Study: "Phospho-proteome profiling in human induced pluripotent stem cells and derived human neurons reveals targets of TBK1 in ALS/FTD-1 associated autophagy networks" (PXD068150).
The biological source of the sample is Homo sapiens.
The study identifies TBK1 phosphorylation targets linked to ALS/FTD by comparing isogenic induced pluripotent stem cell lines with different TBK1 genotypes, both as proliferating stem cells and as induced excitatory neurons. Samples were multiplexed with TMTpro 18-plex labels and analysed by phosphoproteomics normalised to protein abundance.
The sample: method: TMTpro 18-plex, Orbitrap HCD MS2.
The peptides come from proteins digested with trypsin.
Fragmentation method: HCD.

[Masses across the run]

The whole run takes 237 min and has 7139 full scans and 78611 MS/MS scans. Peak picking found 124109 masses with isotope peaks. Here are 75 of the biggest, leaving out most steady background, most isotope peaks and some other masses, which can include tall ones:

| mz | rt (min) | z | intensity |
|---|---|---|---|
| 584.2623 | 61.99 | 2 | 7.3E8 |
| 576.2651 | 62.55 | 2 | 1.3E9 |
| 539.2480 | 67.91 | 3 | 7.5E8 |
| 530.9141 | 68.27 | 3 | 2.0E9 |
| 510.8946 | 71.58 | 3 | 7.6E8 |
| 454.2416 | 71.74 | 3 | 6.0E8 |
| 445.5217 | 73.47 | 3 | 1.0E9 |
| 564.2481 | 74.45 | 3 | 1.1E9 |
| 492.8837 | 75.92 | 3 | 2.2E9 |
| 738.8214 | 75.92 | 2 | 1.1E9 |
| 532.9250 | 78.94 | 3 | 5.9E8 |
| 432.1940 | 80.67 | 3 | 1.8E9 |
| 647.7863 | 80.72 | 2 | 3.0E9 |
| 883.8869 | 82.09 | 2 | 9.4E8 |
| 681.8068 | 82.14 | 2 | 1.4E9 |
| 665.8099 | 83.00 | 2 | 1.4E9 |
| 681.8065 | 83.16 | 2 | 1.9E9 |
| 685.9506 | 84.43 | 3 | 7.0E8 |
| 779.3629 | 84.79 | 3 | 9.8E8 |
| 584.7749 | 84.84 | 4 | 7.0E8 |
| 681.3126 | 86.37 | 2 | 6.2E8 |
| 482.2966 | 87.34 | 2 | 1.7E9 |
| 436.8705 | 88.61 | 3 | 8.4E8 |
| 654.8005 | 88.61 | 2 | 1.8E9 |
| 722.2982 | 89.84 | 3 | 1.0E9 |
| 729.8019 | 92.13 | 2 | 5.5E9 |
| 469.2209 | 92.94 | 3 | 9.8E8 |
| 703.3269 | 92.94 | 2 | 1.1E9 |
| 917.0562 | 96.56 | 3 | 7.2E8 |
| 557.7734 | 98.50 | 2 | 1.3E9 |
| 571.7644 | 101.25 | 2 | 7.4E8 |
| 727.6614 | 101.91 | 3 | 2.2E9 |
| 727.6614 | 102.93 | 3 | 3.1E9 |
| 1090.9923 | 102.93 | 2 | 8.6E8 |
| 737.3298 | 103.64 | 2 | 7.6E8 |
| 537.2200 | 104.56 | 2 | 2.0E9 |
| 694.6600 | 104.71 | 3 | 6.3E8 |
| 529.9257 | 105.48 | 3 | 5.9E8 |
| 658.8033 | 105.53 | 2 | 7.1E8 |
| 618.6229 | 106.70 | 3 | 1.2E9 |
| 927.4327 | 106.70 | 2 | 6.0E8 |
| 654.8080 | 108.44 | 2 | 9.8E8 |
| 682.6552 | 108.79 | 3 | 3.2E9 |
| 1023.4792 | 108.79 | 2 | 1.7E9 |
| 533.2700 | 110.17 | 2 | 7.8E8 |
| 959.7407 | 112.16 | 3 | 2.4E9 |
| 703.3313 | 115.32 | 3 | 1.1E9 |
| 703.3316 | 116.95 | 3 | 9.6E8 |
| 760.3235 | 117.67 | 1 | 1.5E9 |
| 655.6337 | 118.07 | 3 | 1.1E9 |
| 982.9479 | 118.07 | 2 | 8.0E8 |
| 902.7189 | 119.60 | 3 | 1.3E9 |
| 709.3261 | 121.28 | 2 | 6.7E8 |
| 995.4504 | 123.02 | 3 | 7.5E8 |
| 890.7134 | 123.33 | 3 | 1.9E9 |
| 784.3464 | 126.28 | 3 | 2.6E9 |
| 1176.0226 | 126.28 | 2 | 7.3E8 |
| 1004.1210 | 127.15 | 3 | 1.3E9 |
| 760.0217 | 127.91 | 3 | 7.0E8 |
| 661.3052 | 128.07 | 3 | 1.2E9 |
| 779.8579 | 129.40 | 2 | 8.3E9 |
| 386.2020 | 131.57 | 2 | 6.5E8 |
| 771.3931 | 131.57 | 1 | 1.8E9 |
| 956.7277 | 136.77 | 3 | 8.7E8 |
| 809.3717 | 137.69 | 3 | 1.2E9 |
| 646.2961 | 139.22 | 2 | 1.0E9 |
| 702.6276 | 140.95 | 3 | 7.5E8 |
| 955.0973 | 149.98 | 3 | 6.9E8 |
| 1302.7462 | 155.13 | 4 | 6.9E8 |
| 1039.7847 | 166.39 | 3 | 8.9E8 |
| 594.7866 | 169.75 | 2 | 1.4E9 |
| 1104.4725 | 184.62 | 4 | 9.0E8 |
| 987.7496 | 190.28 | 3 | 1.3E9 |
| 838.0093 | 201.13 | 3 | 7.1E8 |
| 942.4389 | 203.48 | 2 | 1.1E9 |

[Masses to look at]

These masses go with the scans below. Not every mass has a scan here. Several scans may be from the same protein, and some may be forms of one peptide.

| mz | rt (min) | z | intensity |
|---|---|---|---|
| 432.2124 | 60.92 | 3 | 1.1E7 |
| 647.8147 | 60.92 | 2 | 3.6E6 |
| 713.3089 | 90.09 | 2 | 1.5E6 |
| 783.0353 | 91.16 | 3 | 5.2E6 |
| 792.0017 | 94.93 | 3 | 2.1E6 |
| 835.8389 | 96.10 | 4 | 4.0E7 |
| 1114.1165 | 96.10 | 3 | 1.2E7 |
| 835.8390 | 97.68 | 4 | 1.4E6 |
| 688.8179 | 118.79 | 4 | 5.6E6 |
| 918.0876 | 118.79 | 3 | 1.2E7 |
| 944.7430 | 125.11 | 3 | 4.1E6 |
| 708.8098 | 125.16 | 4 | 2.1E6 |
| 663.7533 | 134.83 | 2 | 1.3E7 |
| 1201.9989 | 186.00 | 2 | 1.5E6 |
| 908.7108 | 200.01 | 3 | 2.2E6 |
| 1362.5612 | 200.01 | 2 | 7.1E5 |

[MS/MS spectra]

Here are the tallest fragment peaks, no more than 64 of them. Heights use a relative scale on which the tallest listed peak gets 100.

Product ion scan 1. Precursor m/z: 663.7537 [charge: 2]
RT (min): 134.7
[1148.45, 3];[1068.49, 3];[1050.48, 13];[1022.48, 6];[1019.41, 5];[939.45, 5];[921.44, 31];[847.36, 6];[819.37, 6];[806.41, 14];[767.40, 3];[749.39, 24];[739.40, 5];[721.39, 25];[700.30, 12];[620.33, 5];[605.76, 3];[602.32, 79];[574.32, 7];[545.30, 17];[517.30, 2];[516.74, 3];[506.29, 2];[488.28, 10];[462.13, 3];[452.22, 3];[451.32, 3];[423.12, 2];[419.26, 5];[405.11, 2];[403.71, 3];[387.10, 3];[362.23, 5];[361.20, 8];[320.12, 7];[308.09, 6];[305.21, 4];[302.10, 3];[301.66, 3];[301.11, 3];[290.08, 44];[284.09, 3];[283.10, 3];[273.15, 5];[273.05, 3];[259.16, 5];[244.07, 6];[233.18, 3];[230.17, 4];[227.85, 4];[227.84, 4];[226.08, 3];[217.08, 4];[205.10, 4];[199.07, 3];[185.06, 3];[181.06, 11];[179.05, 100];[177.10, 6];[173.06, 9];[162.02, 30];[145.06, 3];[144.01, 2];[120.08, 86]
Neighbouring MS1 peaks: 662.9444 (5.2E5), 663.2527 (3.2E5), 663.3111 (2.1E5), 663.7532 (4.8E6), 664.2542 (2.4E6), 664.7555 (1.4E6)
Peak assignments:
179.05 y1
308.09 y2
423.12 y3
362.23 b1
419.26 b2
700.30 b5
847.36 b6
1019.41 b8
1148.45 b9
290.08 y2-18
405.11 y3-18
462.13 y4-18
488.28 b3-98
545.30 b4-98
602.32 b5-98
749.39 b6-98
806.41 b7-98
921.44 b8-98
1050.48 b9-98
819.37 a6
145.06 internal GD-28
173.06 internal GD
177.10 internal GF-28
205.10 internal GF
284.09 internal GDE-18
302.10 internal GDE
320.12 internal FGD
120.08 F immonium
305.21 cleaved tag
Call: [+304.2071]-GGS[+79.9663]GGFGDEC[+57.0215]
Conf.: very strong, 99%
From: Basal cell adhesion molecule (BCAM, P50895)

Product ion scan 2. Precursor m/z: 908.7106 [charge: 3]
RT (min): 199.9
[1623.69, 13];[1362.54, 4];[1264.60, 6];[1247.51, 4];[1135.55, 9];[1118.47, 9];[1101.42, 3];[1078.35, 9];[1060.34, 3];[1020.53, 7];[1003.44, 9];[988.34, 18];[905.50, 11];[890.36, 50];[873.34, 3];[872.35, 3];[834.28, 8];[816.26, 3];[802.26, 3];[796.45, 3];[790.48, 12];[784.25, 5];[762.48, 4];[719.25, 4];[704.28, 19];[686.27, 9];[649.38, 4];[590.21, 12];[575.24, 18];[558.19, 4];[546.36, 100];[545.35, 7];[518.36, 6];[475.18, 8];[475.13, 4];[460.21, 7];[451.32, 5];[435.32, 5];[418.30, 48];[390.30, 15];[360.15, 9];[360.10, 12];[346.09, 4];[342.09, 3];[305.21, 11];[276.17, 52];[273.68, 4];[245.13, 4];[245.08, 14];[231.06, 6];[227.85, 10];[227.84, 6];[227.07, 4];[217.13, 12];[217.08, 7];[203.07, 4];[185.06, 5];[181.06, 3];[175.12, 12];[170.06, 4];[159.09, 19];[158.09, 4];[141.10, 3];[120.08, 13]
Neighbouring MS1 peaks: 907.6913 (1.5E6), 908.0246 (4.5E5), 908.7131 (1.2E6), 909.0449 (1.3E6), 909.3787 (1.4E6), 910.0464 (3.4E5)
Peak assignments:
175.12 y1
276.17 y2
558.19 y4
802.26 y6
988.34 y7
1101.42 y8
418.30 b1
546.36 b2
790.48 b4
905.50 b5
1020.53 b6
1135.55 b7
1264.60 b8
1623.69 b11
158.09 y1-17
460.21 y4-98
575.24 y5-98
704.28 y6-98
784.25 y6-18
890.36 y7-98
1003.44 y8-98
1118.47 y9-98
1247.51 y10-98
1362.54 y11-98
390.30 a1
518.36 a2
762.48 a4
203.07 internal DD-28
217.08 internal DT
217.13 internal PF-28
227.07 internal DE-18
231.06 internal DD
245.08 internal DE
245.13 internal PF
342.09 internal DDE-18
346.09 internal DDD
360.10 internal DDE
360.15 internal PFD
475.13 internal DDDE
475.18 internal PFDD
590.21 internal PFDDD
719.25 internal PFDDDE
120.08 F immonium
159.09 W immonium
305.21 cleaved tag
Call: [+304.2071]-IQPFDDDEDEDIWEDS[+79.9663]DTR
Conf.: very strong, 99%
From: Serine/threonine-protein phosphatase 6 regulatory subunit 2 (PPP6R2, O75170)

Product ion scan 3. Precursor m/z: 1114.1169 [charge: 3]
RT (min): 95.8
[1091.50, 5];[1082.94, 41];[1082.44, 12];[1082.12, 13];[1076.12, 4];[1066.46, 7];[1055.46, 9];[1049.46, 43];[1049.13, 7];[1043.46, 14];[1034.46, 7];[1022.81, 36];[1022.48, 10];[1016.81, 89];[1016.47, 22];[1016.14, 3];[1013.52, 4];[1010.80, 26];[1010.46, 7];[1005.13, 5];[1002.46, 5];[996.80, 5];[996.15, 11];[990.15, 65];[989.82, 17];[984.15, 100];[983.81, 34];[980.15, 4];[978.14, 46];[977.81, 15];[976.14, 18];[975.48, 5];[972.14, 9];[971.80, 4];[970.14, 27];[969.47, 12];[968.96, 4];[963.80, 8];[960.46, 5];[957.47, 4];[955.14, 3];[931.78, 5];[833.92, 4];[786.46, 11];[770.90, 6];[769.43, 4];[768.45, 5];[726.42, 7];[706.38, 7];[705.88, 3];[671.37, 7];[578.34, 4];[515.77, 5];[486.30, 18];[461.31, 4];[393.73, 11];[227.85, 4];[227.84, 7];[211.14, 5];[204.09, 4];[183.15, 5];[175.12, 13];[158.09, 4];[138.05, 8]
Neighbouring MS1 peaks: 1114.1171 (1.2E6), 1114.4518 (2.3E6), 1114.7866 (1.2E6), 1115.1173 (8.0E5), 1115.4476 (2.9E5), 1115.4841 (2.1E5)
Peak assignments:
175.12 y1
486.30 y4
786.46 y7
393.73 y7^2
515.77 y9^2
461.31 b1
578.34 b7^2
671.37 b9^2
158.09 y1-17
768.45 y7-18
769.43 y7-17
705.88 b10-98^2
Call: [+304.2071]-RRQPQGQGES[+79.9663]EGS[+79.9663]S[+79.9663]S[+79.9663]DEDGSRPLTR
Conf.: strong, 90%
From: Helicase SRCAP (SRCAP, Q6ZRS2)

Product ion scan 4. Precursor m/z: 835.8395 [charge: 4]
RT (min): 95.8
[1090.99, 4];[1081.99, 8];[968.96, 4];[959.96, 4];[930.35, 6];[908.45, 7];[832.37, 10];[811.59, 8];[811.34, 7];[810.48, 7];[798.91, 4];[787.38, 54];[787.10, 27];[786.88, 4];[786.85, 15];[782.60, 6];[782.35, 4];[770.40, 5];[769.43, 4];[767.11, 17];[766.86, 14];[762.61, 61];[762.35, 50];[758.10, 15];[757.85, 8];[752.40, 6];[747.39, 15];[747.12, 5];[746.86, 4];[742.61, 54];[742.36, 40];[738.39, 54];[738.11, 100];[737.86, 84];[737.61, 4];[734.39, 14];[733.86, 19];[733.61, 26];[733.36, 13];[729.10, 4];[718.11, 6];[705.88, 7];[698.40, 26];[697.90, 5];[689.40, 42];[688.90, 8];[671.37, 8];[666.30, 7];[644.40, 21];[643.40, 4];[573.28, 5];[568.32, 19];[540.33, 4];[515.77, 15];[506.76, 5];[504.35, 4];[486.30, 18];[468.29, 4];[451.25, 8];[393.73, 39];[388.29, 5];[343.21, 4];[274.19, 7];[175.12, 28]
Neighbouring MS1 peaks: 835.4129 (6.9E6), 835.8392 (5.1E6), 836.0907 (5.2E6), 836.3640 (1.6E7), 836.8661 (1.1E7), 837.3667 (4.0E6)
The same neutral mass as scan 3, at another charge and at about the same time. Recurring here: that scan's b9^2, y1, y4, y7^2 and y9^2.
Peak assignments:
175.12 y1
486.30 y4
393.73 y7^2
451.25 y8^2
515.77 y9^2
573.28 y10^2
343.21 b6^3
671.37 b9^2
468.29 y4-18
769.43 y7-17
506.76 y9-18^2
705.88 b10-98^2
770.40 b11-98^2
798.91 b12-98^2
811.34 prec-98^4
811.59 prec-98^4+i
Call: [+304.2071]-RRQPQGQGES[+79.9663]EGS[+79.9663]S[+79.9663]S[+79.9663]DEDGSRPLTR
Conf.: strong, 85%
Lower-ranked matches: none of these, very weak, 15%
From: Helicase SRCAP (SRCAP, Q6ZRS2)

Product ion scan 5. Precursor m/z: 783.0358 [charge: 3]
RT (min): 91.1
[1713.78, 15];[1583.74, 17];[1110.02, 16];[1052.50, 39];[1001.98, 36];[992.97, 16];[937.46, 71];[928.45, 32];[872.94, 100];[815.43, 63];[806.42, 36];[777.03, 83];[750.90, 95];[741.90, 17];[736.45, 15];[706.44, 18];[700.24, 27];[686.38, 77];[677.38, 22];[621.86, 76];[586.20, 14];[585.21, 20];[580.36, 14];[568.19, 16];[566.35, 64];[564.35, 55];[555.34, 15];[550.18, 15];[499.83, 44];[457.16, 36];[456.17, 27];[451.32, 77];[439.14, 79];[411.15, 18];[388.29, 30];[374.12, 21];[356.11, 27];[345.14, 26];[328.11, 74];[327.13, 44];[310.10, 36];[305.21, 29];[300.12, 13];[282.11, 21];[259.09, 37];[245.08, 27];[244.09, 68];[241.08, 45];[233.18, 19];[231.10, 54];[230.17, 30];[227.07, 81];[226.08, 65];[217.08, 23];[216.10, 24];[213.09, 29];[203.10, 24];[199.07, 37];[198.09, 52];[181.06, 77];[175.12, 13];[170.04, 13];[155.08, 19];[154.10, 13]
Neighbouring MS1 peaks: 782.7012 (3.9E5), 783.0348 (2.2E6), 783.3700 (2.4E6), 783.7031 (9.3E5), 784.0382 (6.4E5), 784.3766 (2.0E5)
Peak assignments:
451.32 y1
566.35 y2
499.83 y3^2
564.35 y4^2
621.86 y5^2
686.38 y6^2
750.90 y7^2
815.43 y8^2
872.94 y9^2
937.46 y10^2
1001.98 y11^2
1052.50 y12^2
1110.02 y13^2
244.09 b2
345.14 b3
555.34 y4-18^2
677.38 y6-18^2
741.90 y7-18^2
806.42 y8-18^2
928.45 y10-18^2
992.97 y11-18^2
226.08 b2-18
227.07 b2-17
327.13 b3-18
328.11 b3-17
456.17 b4-18
457.16 b4-17
585.21 b5-18
586.20 b5-17
700.24 b6-18
216.10 a2
777.03 prec-18^3
199.07 internal DT-18
203.10 internal TE-28
213.09 internal TE-18
217.08 internal DT
231.10 internal TE
241.08 internal EE-18
245.08 internal ED
259.09 internal EE
356.11 internal EED-18
374.12 internal EED
305.21 cleaved tag
Call: QDTEEDEEEDEK[+304.2071]DK[+304.2071]
Conf.: very strong, 99%
From: Nuclear migration protein nudC (NUDC, Q9Y266)

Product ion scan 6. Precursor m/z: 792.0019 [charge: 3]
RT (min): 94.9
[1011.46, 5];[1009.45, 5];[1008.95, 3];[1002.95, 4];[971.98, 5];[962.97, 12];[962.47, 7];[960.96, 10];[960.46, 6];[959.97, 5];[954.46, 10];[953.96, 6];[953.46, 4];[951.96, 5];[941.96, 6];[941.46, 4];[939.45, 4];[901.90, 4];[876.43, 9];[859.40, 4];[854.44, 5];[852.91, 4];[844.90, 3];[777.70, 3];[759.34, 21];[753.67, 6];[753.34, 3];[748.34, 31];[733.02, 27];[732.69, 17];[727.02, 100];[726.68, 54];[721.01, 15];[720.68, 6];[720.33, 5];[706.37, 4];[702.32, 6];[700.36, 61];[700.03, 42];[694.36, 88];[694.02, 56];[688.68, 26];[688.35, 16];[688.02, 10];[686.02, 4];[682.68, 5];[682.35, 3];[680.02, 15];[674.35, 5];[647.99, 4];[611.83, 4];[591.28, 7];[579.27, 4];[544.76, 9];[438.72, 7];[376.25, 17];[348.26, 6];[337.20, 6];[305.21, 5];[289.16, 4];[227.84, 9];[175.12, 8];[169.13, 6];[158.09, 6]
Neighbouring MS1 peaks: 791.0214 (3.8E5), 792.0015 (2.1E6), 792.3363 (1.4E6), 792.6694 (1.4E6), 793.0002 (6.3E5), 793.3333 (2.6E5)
Peak assignments:
175.12 y1
289.16 y3
591.28 y7
720.33 y8
876.43 y9
438.72 y9^2
544.76 y11^2
376.25 b1
158.09 y1-17
702.32 y8-18
859.40 y9-17
579.27 y12-98^2
348.26 a1
759.34 prec-98^3
305.21 cleaved tag
Call: [+304.2071]-APVS[+79.9663]GS[+79.9663]RS[+79.9663]PDREASGSGGR
Conf.: moderate, 80%
Lower-ranked matches: none of these, very weak, 20%
From: NF-kappa-B-activating protein (NKAP, Q8N5F7), if the peptide is right

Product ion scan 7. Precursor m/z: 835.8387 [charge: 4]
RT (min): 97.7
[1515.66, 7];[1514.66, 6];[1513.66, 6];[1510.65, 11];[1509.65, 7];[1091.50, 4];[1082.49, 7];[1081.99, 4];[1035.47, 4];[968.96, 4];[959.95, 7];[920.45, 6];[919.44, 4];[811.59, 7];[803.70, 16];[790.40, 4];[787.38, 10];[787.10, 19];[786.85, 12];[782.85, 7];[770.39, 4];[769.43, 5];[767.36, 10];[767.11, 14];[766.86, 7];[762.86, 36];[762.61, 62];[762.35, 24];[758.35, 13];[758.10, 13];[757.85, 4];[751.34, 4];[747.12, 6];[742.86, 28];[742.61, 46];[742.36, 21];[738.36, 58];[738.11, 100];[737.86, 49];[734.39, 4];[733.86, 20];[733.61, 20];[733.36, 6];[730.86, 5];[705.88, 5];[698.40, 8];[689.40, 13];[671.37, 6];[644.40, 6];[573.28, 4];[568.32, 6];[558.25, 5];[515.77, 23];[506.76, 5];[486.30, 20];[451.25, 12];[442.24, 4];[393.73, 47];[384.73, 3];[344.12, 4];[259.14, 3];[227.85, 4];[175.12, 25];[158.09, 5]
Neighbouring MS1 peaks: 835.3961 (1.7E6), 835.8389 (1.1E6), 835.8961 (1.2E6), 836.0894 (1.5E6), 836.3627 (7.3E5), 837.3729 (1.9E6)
The same neutral mass as scan 3, in a different charge state, but 2 min later. The peaks in common include scan 3's b9^2, y1, y4, y7^2 and y9^2.
Peak assignments:
175.12 y1
486.30 y4
393.73 y7^2
451.25 y8^2
515.77 y9^2
573.28 y10^2
671.37 b9^2
158.09 y1-17
259.14 y2-17
769.43 y7-17
384.73 y7-18^2
442.24 y8-18^2
506.76 y9-18^2
705.88 b10-98^2
770.39 b11-98^2
Call: [+304.2071]-RRQPQGQGES[+79.9663]EGS[+79.9663]S[+79.9663]S[+79.9663]DEDGSRPLTR
Conf.: strong, 85%
Lower-ranked matches: none of these, very weak, 15%
From: Helicase SRCAP (SRCAP, Q6ZRS2)

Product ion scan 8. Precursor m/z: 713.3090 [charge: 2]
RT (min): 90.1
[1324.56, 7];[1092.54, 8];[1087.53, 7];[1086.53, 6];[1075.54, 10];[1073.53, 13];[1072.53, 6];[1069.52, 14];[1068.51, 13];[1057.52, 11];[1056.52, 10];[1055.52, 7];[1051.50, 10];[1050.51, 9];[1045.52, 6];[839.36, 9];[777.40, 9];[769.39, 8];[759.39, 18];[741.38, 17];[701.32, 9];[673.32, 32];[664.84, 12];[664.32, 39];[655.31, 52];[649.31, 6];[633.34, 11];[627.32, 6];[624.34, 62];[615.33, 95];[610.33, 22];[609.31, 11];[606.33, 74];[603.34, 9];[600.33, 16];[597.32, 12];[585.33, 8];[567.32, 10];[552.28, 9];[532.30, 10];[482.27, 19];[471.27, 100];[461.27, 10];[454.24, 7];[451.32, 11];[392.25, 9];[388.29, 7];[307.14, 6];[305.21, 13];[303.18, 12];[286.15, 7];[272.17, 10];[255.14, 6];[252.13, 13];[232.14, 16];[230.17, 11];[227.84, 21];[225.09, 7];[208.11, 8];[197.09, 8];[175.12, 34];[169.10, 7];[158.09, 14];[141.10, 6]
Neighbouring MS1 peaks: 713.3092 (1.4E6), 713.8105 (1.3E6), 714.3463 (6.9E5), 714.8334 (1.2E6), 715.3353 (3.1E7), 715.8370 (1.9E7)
Peak assignments:
175.12 y1
232.14 y2
303.18 y3
471.27 y5
392.25 b1
701.32 b4
158.09 y1-17
286.15 y3-17
454.24 y5-17
627.32 y7-98
769.39 y9-98
461.27 b2-98
532.30 b3-98
603.34 b4-98
673.32 a4
664.32 prec-98^2
305.21 cleaved tag
Call: [+304.2071]-SS[+79.9663]AASS[+79.9663]PAAGR
Conf.: strong, 85%
Lower-ranked matches: [+304.2071]-SS[+79.9663]AAS[+79.9663]SPAAGR, very weak, 15%
The site of the modification is ambiguous.
From: Transcription factor SOX-4 (SOX4, Q06945)

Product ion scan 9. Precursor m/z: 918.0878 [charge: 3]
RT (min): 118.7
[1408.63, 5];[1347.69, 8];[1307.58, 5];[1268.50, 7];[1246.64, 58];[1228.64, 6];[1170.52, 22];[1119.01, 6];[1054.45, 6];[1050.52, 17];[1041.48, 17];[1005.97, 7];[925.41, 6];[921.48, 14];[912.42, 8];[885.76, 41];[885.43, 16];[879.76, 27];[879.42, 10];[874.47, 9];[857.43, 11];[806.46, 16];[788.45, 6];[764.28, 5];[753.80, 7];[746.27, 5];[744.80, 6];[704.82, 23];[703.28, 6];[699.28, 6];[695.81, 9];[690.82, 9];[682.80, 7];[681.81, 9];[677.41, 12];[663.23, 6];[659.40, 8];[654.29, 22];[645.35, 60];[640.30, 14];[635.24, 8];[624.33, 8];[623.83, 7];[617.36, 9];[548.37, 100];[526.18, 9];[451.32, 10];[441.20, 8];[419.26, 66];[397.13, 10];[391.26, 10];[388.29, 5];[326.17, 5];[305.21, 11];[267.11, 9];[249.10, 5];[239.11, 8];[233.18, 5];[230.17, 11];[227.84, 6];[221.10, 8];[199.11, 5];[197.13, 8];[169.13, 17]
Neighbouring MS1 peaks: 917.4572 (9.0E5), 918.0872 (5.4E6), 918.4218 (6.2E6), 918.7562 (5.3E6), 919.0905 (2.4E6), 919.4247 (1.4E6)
Peak assignments:
451.32 y1
548.37 y2
677.41 y3
806.46 y4
921.48 y5
1050.52 y6
1246.64 y8
623.83 y8^2
1347.69 y9
1054.45 y15^2
419.26 b1
645.35 b3
857.43 b5
1268.50 b8
703.28 b9^2
753.80 b10^2
659.40 y3-18
788.45 y4-18
1228.64 y8-18
1041.48 b7-98
1170.52 b8-98
1307.58 b9-98
654.29 b9-98^2
1408.63 b10-98
704.82 b10-98^2
744.80 b10-18^2
391.26 a1
617.36 a3
885.43 prec-98^3
912.42 prec-17^3
169.13 internal PV-28
197.13 internal PV
199.11 internal TP
221.10 internal HT-18
239.11 internal HT
249.10 internal EH-18
267.11 internal EH
326.17 internal PVE
441.20 internal PVED
699.28 internal PVEDEE
305.21 cleaved tag
624.33 y8^2+i
885.76 prec-98^3+i
Call: [+304.2071]-NPEPDS[+79.9663]DEHTPVEDEEPK[+304.2071]
Conf.: very strong, 99%
From: NF-kappa-B-activating protein (NKAP, Q8N5F7)

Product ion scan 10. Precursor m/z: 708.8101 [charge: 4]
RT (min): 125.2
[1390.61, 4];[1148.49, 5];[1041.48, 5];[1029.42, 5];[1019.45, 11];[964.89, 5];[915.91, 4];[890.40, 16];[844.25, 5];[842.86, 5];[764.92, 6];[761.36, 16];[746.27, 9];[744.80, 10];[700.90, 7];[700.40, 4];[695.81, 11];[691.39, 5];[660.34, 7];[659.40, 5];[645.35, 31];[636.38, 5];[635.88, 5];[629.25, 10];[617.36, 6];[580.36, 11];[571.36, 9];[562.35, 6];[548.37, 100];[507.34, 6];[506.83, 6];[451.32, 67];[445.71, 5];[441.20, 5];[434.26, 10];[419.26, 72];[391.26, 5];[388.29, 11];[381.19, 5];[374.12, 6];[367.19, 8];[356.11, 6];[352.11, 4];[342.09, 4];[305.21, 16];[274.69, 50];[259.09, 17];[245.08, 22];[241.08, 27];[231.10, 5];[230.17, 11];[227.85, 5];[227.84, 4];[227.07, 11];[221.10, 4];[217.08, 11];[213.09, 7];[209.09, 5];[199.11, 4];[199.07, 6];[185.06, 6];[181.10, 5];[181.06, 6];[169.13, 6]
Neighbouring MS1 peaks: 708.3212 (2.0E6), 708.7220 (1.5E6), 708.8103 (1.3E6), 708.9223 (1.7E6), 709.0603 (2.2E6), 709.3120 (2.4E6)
Against scan 9, the neutral mass is about 79.97 Da heavier. The peaks in common include scan 9's b1, b3, y1 and y2.
Peak assignments:
451.32 y1
548.37 y2
274.69 y2^2
419.26 b1
645.35 b3
659.40 y3-18
1041.48 b7-98
744.80 b10-98^2
842.86 b12-98^2
964.89 b14-98^2
1029.42 b15-98^2
391.26 a1
617.36 a3
213.09 internal PD
217.08 internal DE-28
227.07 internal DE-18
231.10 internal EE-28
241.08 internal EE-18
245.08 internal DE
259.09 internal EE
356.11 internal EDE-18
374.12 internal EDE
441.20 internal PVED
305.21 cleaved tag
Call: [+304.2071]-NPEPDS[+79.9663]DEHT[+79.9663]PVEDEEPK[+304.2071]
Conf.: very strong, 99%
From: NF-kappa-B-activating protein (NKAP, Q8N5F7)

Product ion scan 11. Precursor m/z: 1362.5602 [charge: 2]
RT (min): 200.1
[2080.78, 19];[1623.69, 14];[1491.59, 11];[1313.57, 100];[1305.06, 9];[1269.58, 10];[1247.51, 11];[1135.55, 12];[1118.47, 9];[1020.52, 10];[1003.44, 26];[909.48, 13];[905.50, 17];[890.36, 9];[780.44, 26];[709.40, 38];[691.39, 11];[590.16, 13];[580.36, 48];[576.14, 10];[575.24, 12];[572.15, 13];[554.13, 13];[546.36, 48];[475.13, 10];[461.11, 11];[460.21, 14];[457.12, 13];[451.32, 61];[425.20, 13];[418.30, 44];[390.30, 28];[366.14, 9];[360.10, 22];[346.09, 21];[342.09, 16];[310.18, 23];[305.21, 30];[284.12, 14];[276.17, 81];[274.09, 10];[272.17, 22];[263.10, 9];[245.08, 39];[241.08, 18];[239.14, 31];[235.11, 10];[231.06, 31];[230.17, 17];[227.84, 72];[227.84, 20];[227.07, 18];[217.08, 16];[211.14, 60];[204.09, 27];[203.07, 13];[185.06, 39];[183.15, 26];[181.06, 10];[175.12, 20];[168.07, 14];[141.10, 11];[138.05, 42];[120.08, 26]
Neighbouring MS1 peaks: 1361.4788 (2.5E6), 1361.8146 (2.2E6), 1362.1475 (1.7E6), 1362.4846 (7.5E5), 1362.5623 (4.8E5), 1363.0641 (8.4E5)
The same neutral mass as scan 2, in a different charge state and at about the same time. Recurring here: that scan's b1, b2, b5, b6, b7, b11, y1 and y2.
Peak assignments:
175.12 y1
276.17 y2
418.30 b1
546.36 b2
905.50 b5
1020.52 b6
1135.55 b7
1623.69 b11
460.21 y4-98
575.24 y5-98
890.36 y7-98
1003.44 y8-98
1118.47 y9-98
1247.51 y10-98
1491.59 y12-98
2080.78 y17-98
390.30 a1
1313.57 prec-98^2
342.09 internal DDE-18
346.09 internal DDD
360.10 internal DDE
475.13 internal DDDE
120.08 F immonium
305.21 cleaved tag
Call: [+304.2071]-IQPFDDDEDEDIWEDS[+79.9663]DTR
Conf.: very strong, 99%
From: Serine/threonine-protein phosphatase 6 regulatory subunit 2 (PPP6R2, O75170)

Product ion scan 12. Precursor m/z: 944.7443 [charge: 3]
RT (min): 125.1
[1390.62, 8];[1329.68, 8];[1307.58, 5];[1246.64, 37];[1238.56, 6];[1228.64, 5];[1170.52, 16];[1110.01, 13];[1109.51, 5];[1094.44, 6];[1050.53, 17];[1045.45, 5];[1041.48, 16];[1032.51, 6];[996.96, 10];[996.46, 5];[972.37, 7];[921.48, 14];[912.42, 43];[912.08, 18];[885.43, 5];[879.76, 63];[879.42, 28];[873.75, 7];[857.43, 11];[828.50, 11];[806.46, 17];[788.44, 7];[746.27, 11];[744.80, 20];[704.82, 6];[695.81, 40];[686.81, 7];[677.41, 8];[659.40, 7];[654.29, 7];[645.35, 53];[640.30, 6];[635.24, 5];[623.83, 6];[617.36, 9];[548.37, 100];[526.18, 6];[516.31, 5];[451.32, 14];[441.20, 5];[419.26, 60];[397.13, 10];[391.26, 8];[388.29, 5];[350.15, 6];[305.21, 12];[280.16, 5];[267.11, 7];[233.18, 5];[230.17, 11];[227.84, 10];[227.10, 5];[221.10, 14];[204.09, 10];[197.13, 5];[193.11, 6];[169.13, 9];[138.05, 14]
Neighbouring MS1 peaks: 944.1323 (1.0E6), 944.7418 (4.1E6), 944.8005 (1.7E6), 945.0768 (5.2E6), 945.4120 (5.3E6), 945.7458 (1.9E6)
Same neutral mass as scan 10, at another charge and at about the same time. Recurring here: scan 10's b1, b3, y1 and y2.
Peak assignments:
451.32 y1
548.37 y2
677.41 y3
806.46 y4
921.48 y5
1050.53 y6
1246.64 y8
623.83 y8^2
1094.44 y15^2
419.26 b1
516.31 b2
645.35 b3
857.43 b5
659.40 y3-18
788.44 y4-18
1032.51 y6-18
1228.64 y8-18
1329.68 y9-98
1045.45 y15-98^2
1041.48 b7-98
1170.52 b8-98
1307.58 b9-98
654.29 b9-98^2
744.80 b10-98^2
391.26 a1
617.36 a3
912.08 prec-98^3
169.13 internal PV-28
197.13 internal PV
227.10 internal PE
267.11 internal EH
441.20 internal PVED
305.21 cleaved tag
912.42 prec-98^3+i
Call: [+304.2071]-NPEPDS[+79.9663]DEHT[+79.9663]PVEDEEPK[+304.2071]
Conf.: very strong, 99%
From: NF-kappa-B-activating protein (NKAP, Q8N5F7)

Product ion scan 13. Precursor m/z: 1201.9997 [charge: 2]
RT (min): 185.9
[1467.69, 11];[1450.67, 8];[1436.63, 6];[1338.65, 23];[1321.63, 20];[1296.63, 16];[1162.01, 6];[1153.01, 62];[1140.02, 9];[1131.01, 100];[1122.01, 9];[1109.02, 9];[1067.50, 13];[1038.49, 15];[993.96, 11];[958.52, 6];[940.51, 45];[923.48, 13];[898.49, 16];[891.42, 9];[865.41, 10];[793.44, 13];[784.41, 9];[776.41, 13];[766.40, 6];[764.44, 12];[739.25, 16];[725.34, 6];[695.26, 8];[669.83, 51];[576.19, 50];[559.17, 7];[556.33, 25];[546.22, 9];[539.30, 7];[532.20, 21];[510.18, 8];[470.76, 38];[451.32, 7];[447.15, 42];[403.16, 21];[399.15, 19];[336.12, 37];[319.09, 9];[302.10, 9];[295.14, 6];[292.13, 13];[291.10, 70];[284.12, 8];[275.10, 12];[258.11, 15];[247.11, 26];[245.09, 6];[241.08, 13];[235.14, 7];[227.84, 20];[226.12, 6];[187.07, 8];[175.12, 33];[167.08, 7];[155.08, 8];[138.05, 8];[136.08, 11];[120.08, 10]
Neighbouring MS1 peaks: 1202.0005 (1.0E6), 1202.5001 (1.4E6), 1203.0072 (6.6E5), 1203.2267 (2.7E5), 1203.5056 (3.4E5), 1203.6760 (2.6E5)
Peak assignments: nothing assigned
Call: unknown

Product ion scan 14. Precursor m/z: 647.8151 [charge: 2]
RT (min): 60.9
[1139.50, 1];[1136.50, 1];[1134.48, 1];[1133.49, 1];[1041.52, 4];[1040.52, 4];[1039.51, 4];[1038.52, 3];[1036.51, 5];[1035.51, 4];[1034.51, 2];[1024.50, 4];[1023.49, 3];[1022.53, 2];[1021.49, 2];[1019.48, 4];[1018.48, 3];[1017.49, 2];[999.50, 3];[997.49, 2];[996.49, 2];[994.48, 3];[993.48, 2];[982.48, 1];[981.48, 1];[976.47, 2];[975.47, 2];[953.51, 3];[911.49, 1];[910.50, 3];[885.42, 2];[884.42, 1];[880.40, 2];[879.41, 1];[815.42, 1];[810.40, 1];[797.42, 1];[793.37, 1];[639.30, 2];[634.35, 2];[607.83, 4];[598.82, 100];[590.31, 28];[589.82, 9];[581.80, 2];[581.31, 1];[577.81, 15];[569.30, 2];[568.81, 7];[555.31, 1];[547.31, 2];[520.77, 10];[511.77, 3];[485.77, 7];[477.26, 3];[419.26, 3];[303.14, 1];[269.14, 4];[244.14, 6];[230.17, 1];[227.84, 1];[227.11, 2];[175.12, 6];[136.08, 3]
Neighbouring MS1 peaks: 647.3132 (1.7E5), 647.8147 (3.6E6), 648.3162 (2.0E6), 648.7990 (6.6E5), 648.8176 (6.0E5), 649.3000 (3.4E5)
Peak assignments:
175.12 y1
419.26 b1
547.31 b2
634.35 b3
797.42 b4
953.51 b5
477.26 b5^2
244.14 y2-98
1022.53 b6-98
511.77 b6-98^2
598.82 prec-98^2
639.30 prec-17^2
136.08 Y immonium
Call: [+304.2071]-NQSYRS[+79.9663]R
Conf.: very strong, 99%
From: NF-kappa-B-activating protein (NKAP, Q8N5F7)

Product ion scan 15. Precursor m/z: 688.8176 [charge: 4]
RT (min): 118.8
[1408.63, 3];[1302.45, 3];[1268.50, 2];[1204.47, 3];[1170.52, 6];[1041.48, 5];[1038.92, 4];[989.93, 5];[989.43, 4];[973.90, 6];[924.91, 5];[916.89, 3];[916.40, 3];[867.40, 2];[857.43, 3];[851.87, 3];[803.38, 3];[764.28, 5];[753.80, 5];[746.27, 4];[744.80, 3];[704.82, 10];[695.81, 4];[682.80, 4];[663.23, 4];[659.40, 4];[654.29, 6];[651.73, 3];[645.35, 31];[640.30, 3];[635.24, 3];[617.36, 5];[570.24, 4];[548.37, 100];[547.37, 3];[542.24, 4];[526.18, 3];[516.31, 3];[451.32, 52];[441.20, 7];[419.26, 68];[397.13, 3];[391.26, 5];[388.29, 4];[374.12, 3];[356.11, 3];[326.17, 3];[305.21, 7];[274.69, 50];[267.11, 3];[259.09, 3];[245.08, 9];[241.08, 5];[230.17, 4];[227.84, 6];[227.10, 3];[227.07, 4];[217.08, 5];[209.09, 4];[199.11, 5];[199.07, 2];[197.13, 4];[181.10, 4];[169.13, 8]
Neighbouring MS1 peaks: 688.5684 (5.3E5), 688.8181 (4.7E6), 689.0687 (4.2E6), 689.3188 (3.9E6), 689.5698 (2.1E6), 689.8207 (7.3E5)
The same neutral mass as scan 9, in a different charge state and at about the same time. Recurring here: scan 9's b1, b3, b5, b8, b10^2, y1 and y2.
Peak assignments:
451.32 y1
548.37 y2
274.69 y2^2
419.26 b1
516.31 b2
645.35 b3
857.43 b5
1268.50 b8
753.80 b10^2
851.87 b12^2
973.90 b14^2
659.40 y3-18
1041.48 b7-98
1170.52 b8-98
654.29 b9-98^2
1408.63 b10-98
704.82 b10-98^2
744.80 b10-18^2
867.40 b13-98^2
924.91 b14-98^2
989.43 b15-98^2
391.26 a1
617.36 a3
169.13 internal PV-28
181.10 internal TP-18
197.13 internal PV
199.11 internal TP
209.09 internal PE-18
217.08 internal DE-28
227.07 internal DE-18
227.10 internal PE
241.08 internal EE-18
245.08 internal DE
259.09 internal EE
267.11 internal EH
326.17 internal PVE
356.11 internal EDE-18
374.12 internal EDE
441.20 internal PVED
570.24 internal PVEDE
305.21 cleaved tag
989.93 b15-98^2+i
Call: [+304.2071]-NPEPDS[+79.9663]DEHTPVEDEEPK[+304.2071]
Conf.: very strong, 99%
From: NF-kappa-B-activating protein (NKAP, Q8N5F7)

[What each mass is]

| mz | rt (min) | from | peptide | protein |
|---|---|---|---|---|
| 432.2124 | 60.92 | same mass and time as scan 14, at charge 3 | [+304.2071]-NQSYRS[+79.9663]R | NKAP |
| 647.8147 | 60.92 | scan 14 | [+304.2071]-NQSYRS[+79.9663]R | NKAP |
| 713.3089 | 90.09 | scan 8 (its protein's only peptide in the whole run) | [+304.2071]-SS[+79.9663]AASS[+79.9663]PAAGR (site uncertain) | SOX4 (rests on one peptide) |
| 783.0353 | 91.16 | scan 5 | QDTEEDEEEDEK[+304.2071]DK[+304.2071] | NUDC |
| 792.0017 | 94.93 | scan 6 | [+304.2071]-APVS[+79.9663]GS[+79.9663]RS[+79.9663]PDREASGSGGR (uncertain) | NKAP, if the peptide is right |
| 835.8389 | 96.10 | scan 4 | [+304.2071]-RRQPQGQGES[+79.9663]EGS[+79.9663]S[+79.9663]S[+79.9663]DEDGSRPLTR | SRCAP |
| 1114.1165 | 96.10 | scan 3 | [+304.2071]-RRQPQGQGES[+79.9663]EGS[+79.9663]S[+79.9663]S[+79.9663]DEDGSRPLTR | SRCAP |
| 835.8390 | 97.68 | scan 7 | [+304.2071]-RRQPQGQGES[+79.9663]EGS[+79.9663]S[+79.9663]S[+79.9663]DEDGSRPLTR | SRCAP |
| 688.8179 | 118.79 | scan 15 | [+304.2071]-NPEPDS[+79.9663]DEHTPVEDEEPK[+304.2071] | NKAP |
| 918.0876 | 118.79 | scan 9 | [+304.2071]-NPEPDS[+79.9663]DEHTPVEDEEPK[+304.2071] | NKAP |
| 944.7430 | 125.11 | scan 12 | [+304.2071]-NPEPDS[+79.9663]DEHT[+79.9663]PVEDEEPK[+304.2071] | NKAP |
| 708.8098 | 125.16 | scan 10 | [+304.2071]-NPEPDS[+79.9663]DEHT[+79.9663]PVEDEEPK[+304.2071] | NKAP |
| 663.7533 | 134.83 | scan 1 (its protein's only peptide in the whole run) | [+304.2071]-GGS[+79.9663]GGFGDEC[+57.0215] | BCAM (rests on one peptide) |
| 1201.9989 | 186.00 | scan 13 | unknown | - |
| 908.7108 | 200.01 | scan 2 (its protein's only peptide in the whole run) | [+304.2071]-IQPFDDDEDEDIWEDS[+79.9663]DTR | PPP6R2 (rests on one peptide) |
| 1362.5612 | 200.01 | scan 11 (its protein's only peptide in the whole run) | [+304.2071]-IQPFDDDEDEDIWEDS[+79.9663]DTR | PPP6R2 (rests on one peptide) |

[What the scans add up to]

- Scans 9, 10, 12, 14 and 15: 2 peptides of NF-kappa-B-activating protein (NKAP, Q8N5F7). These scans cover residues 69-75 and 152-169 of its 415 residues. Scan 6 may belong here too.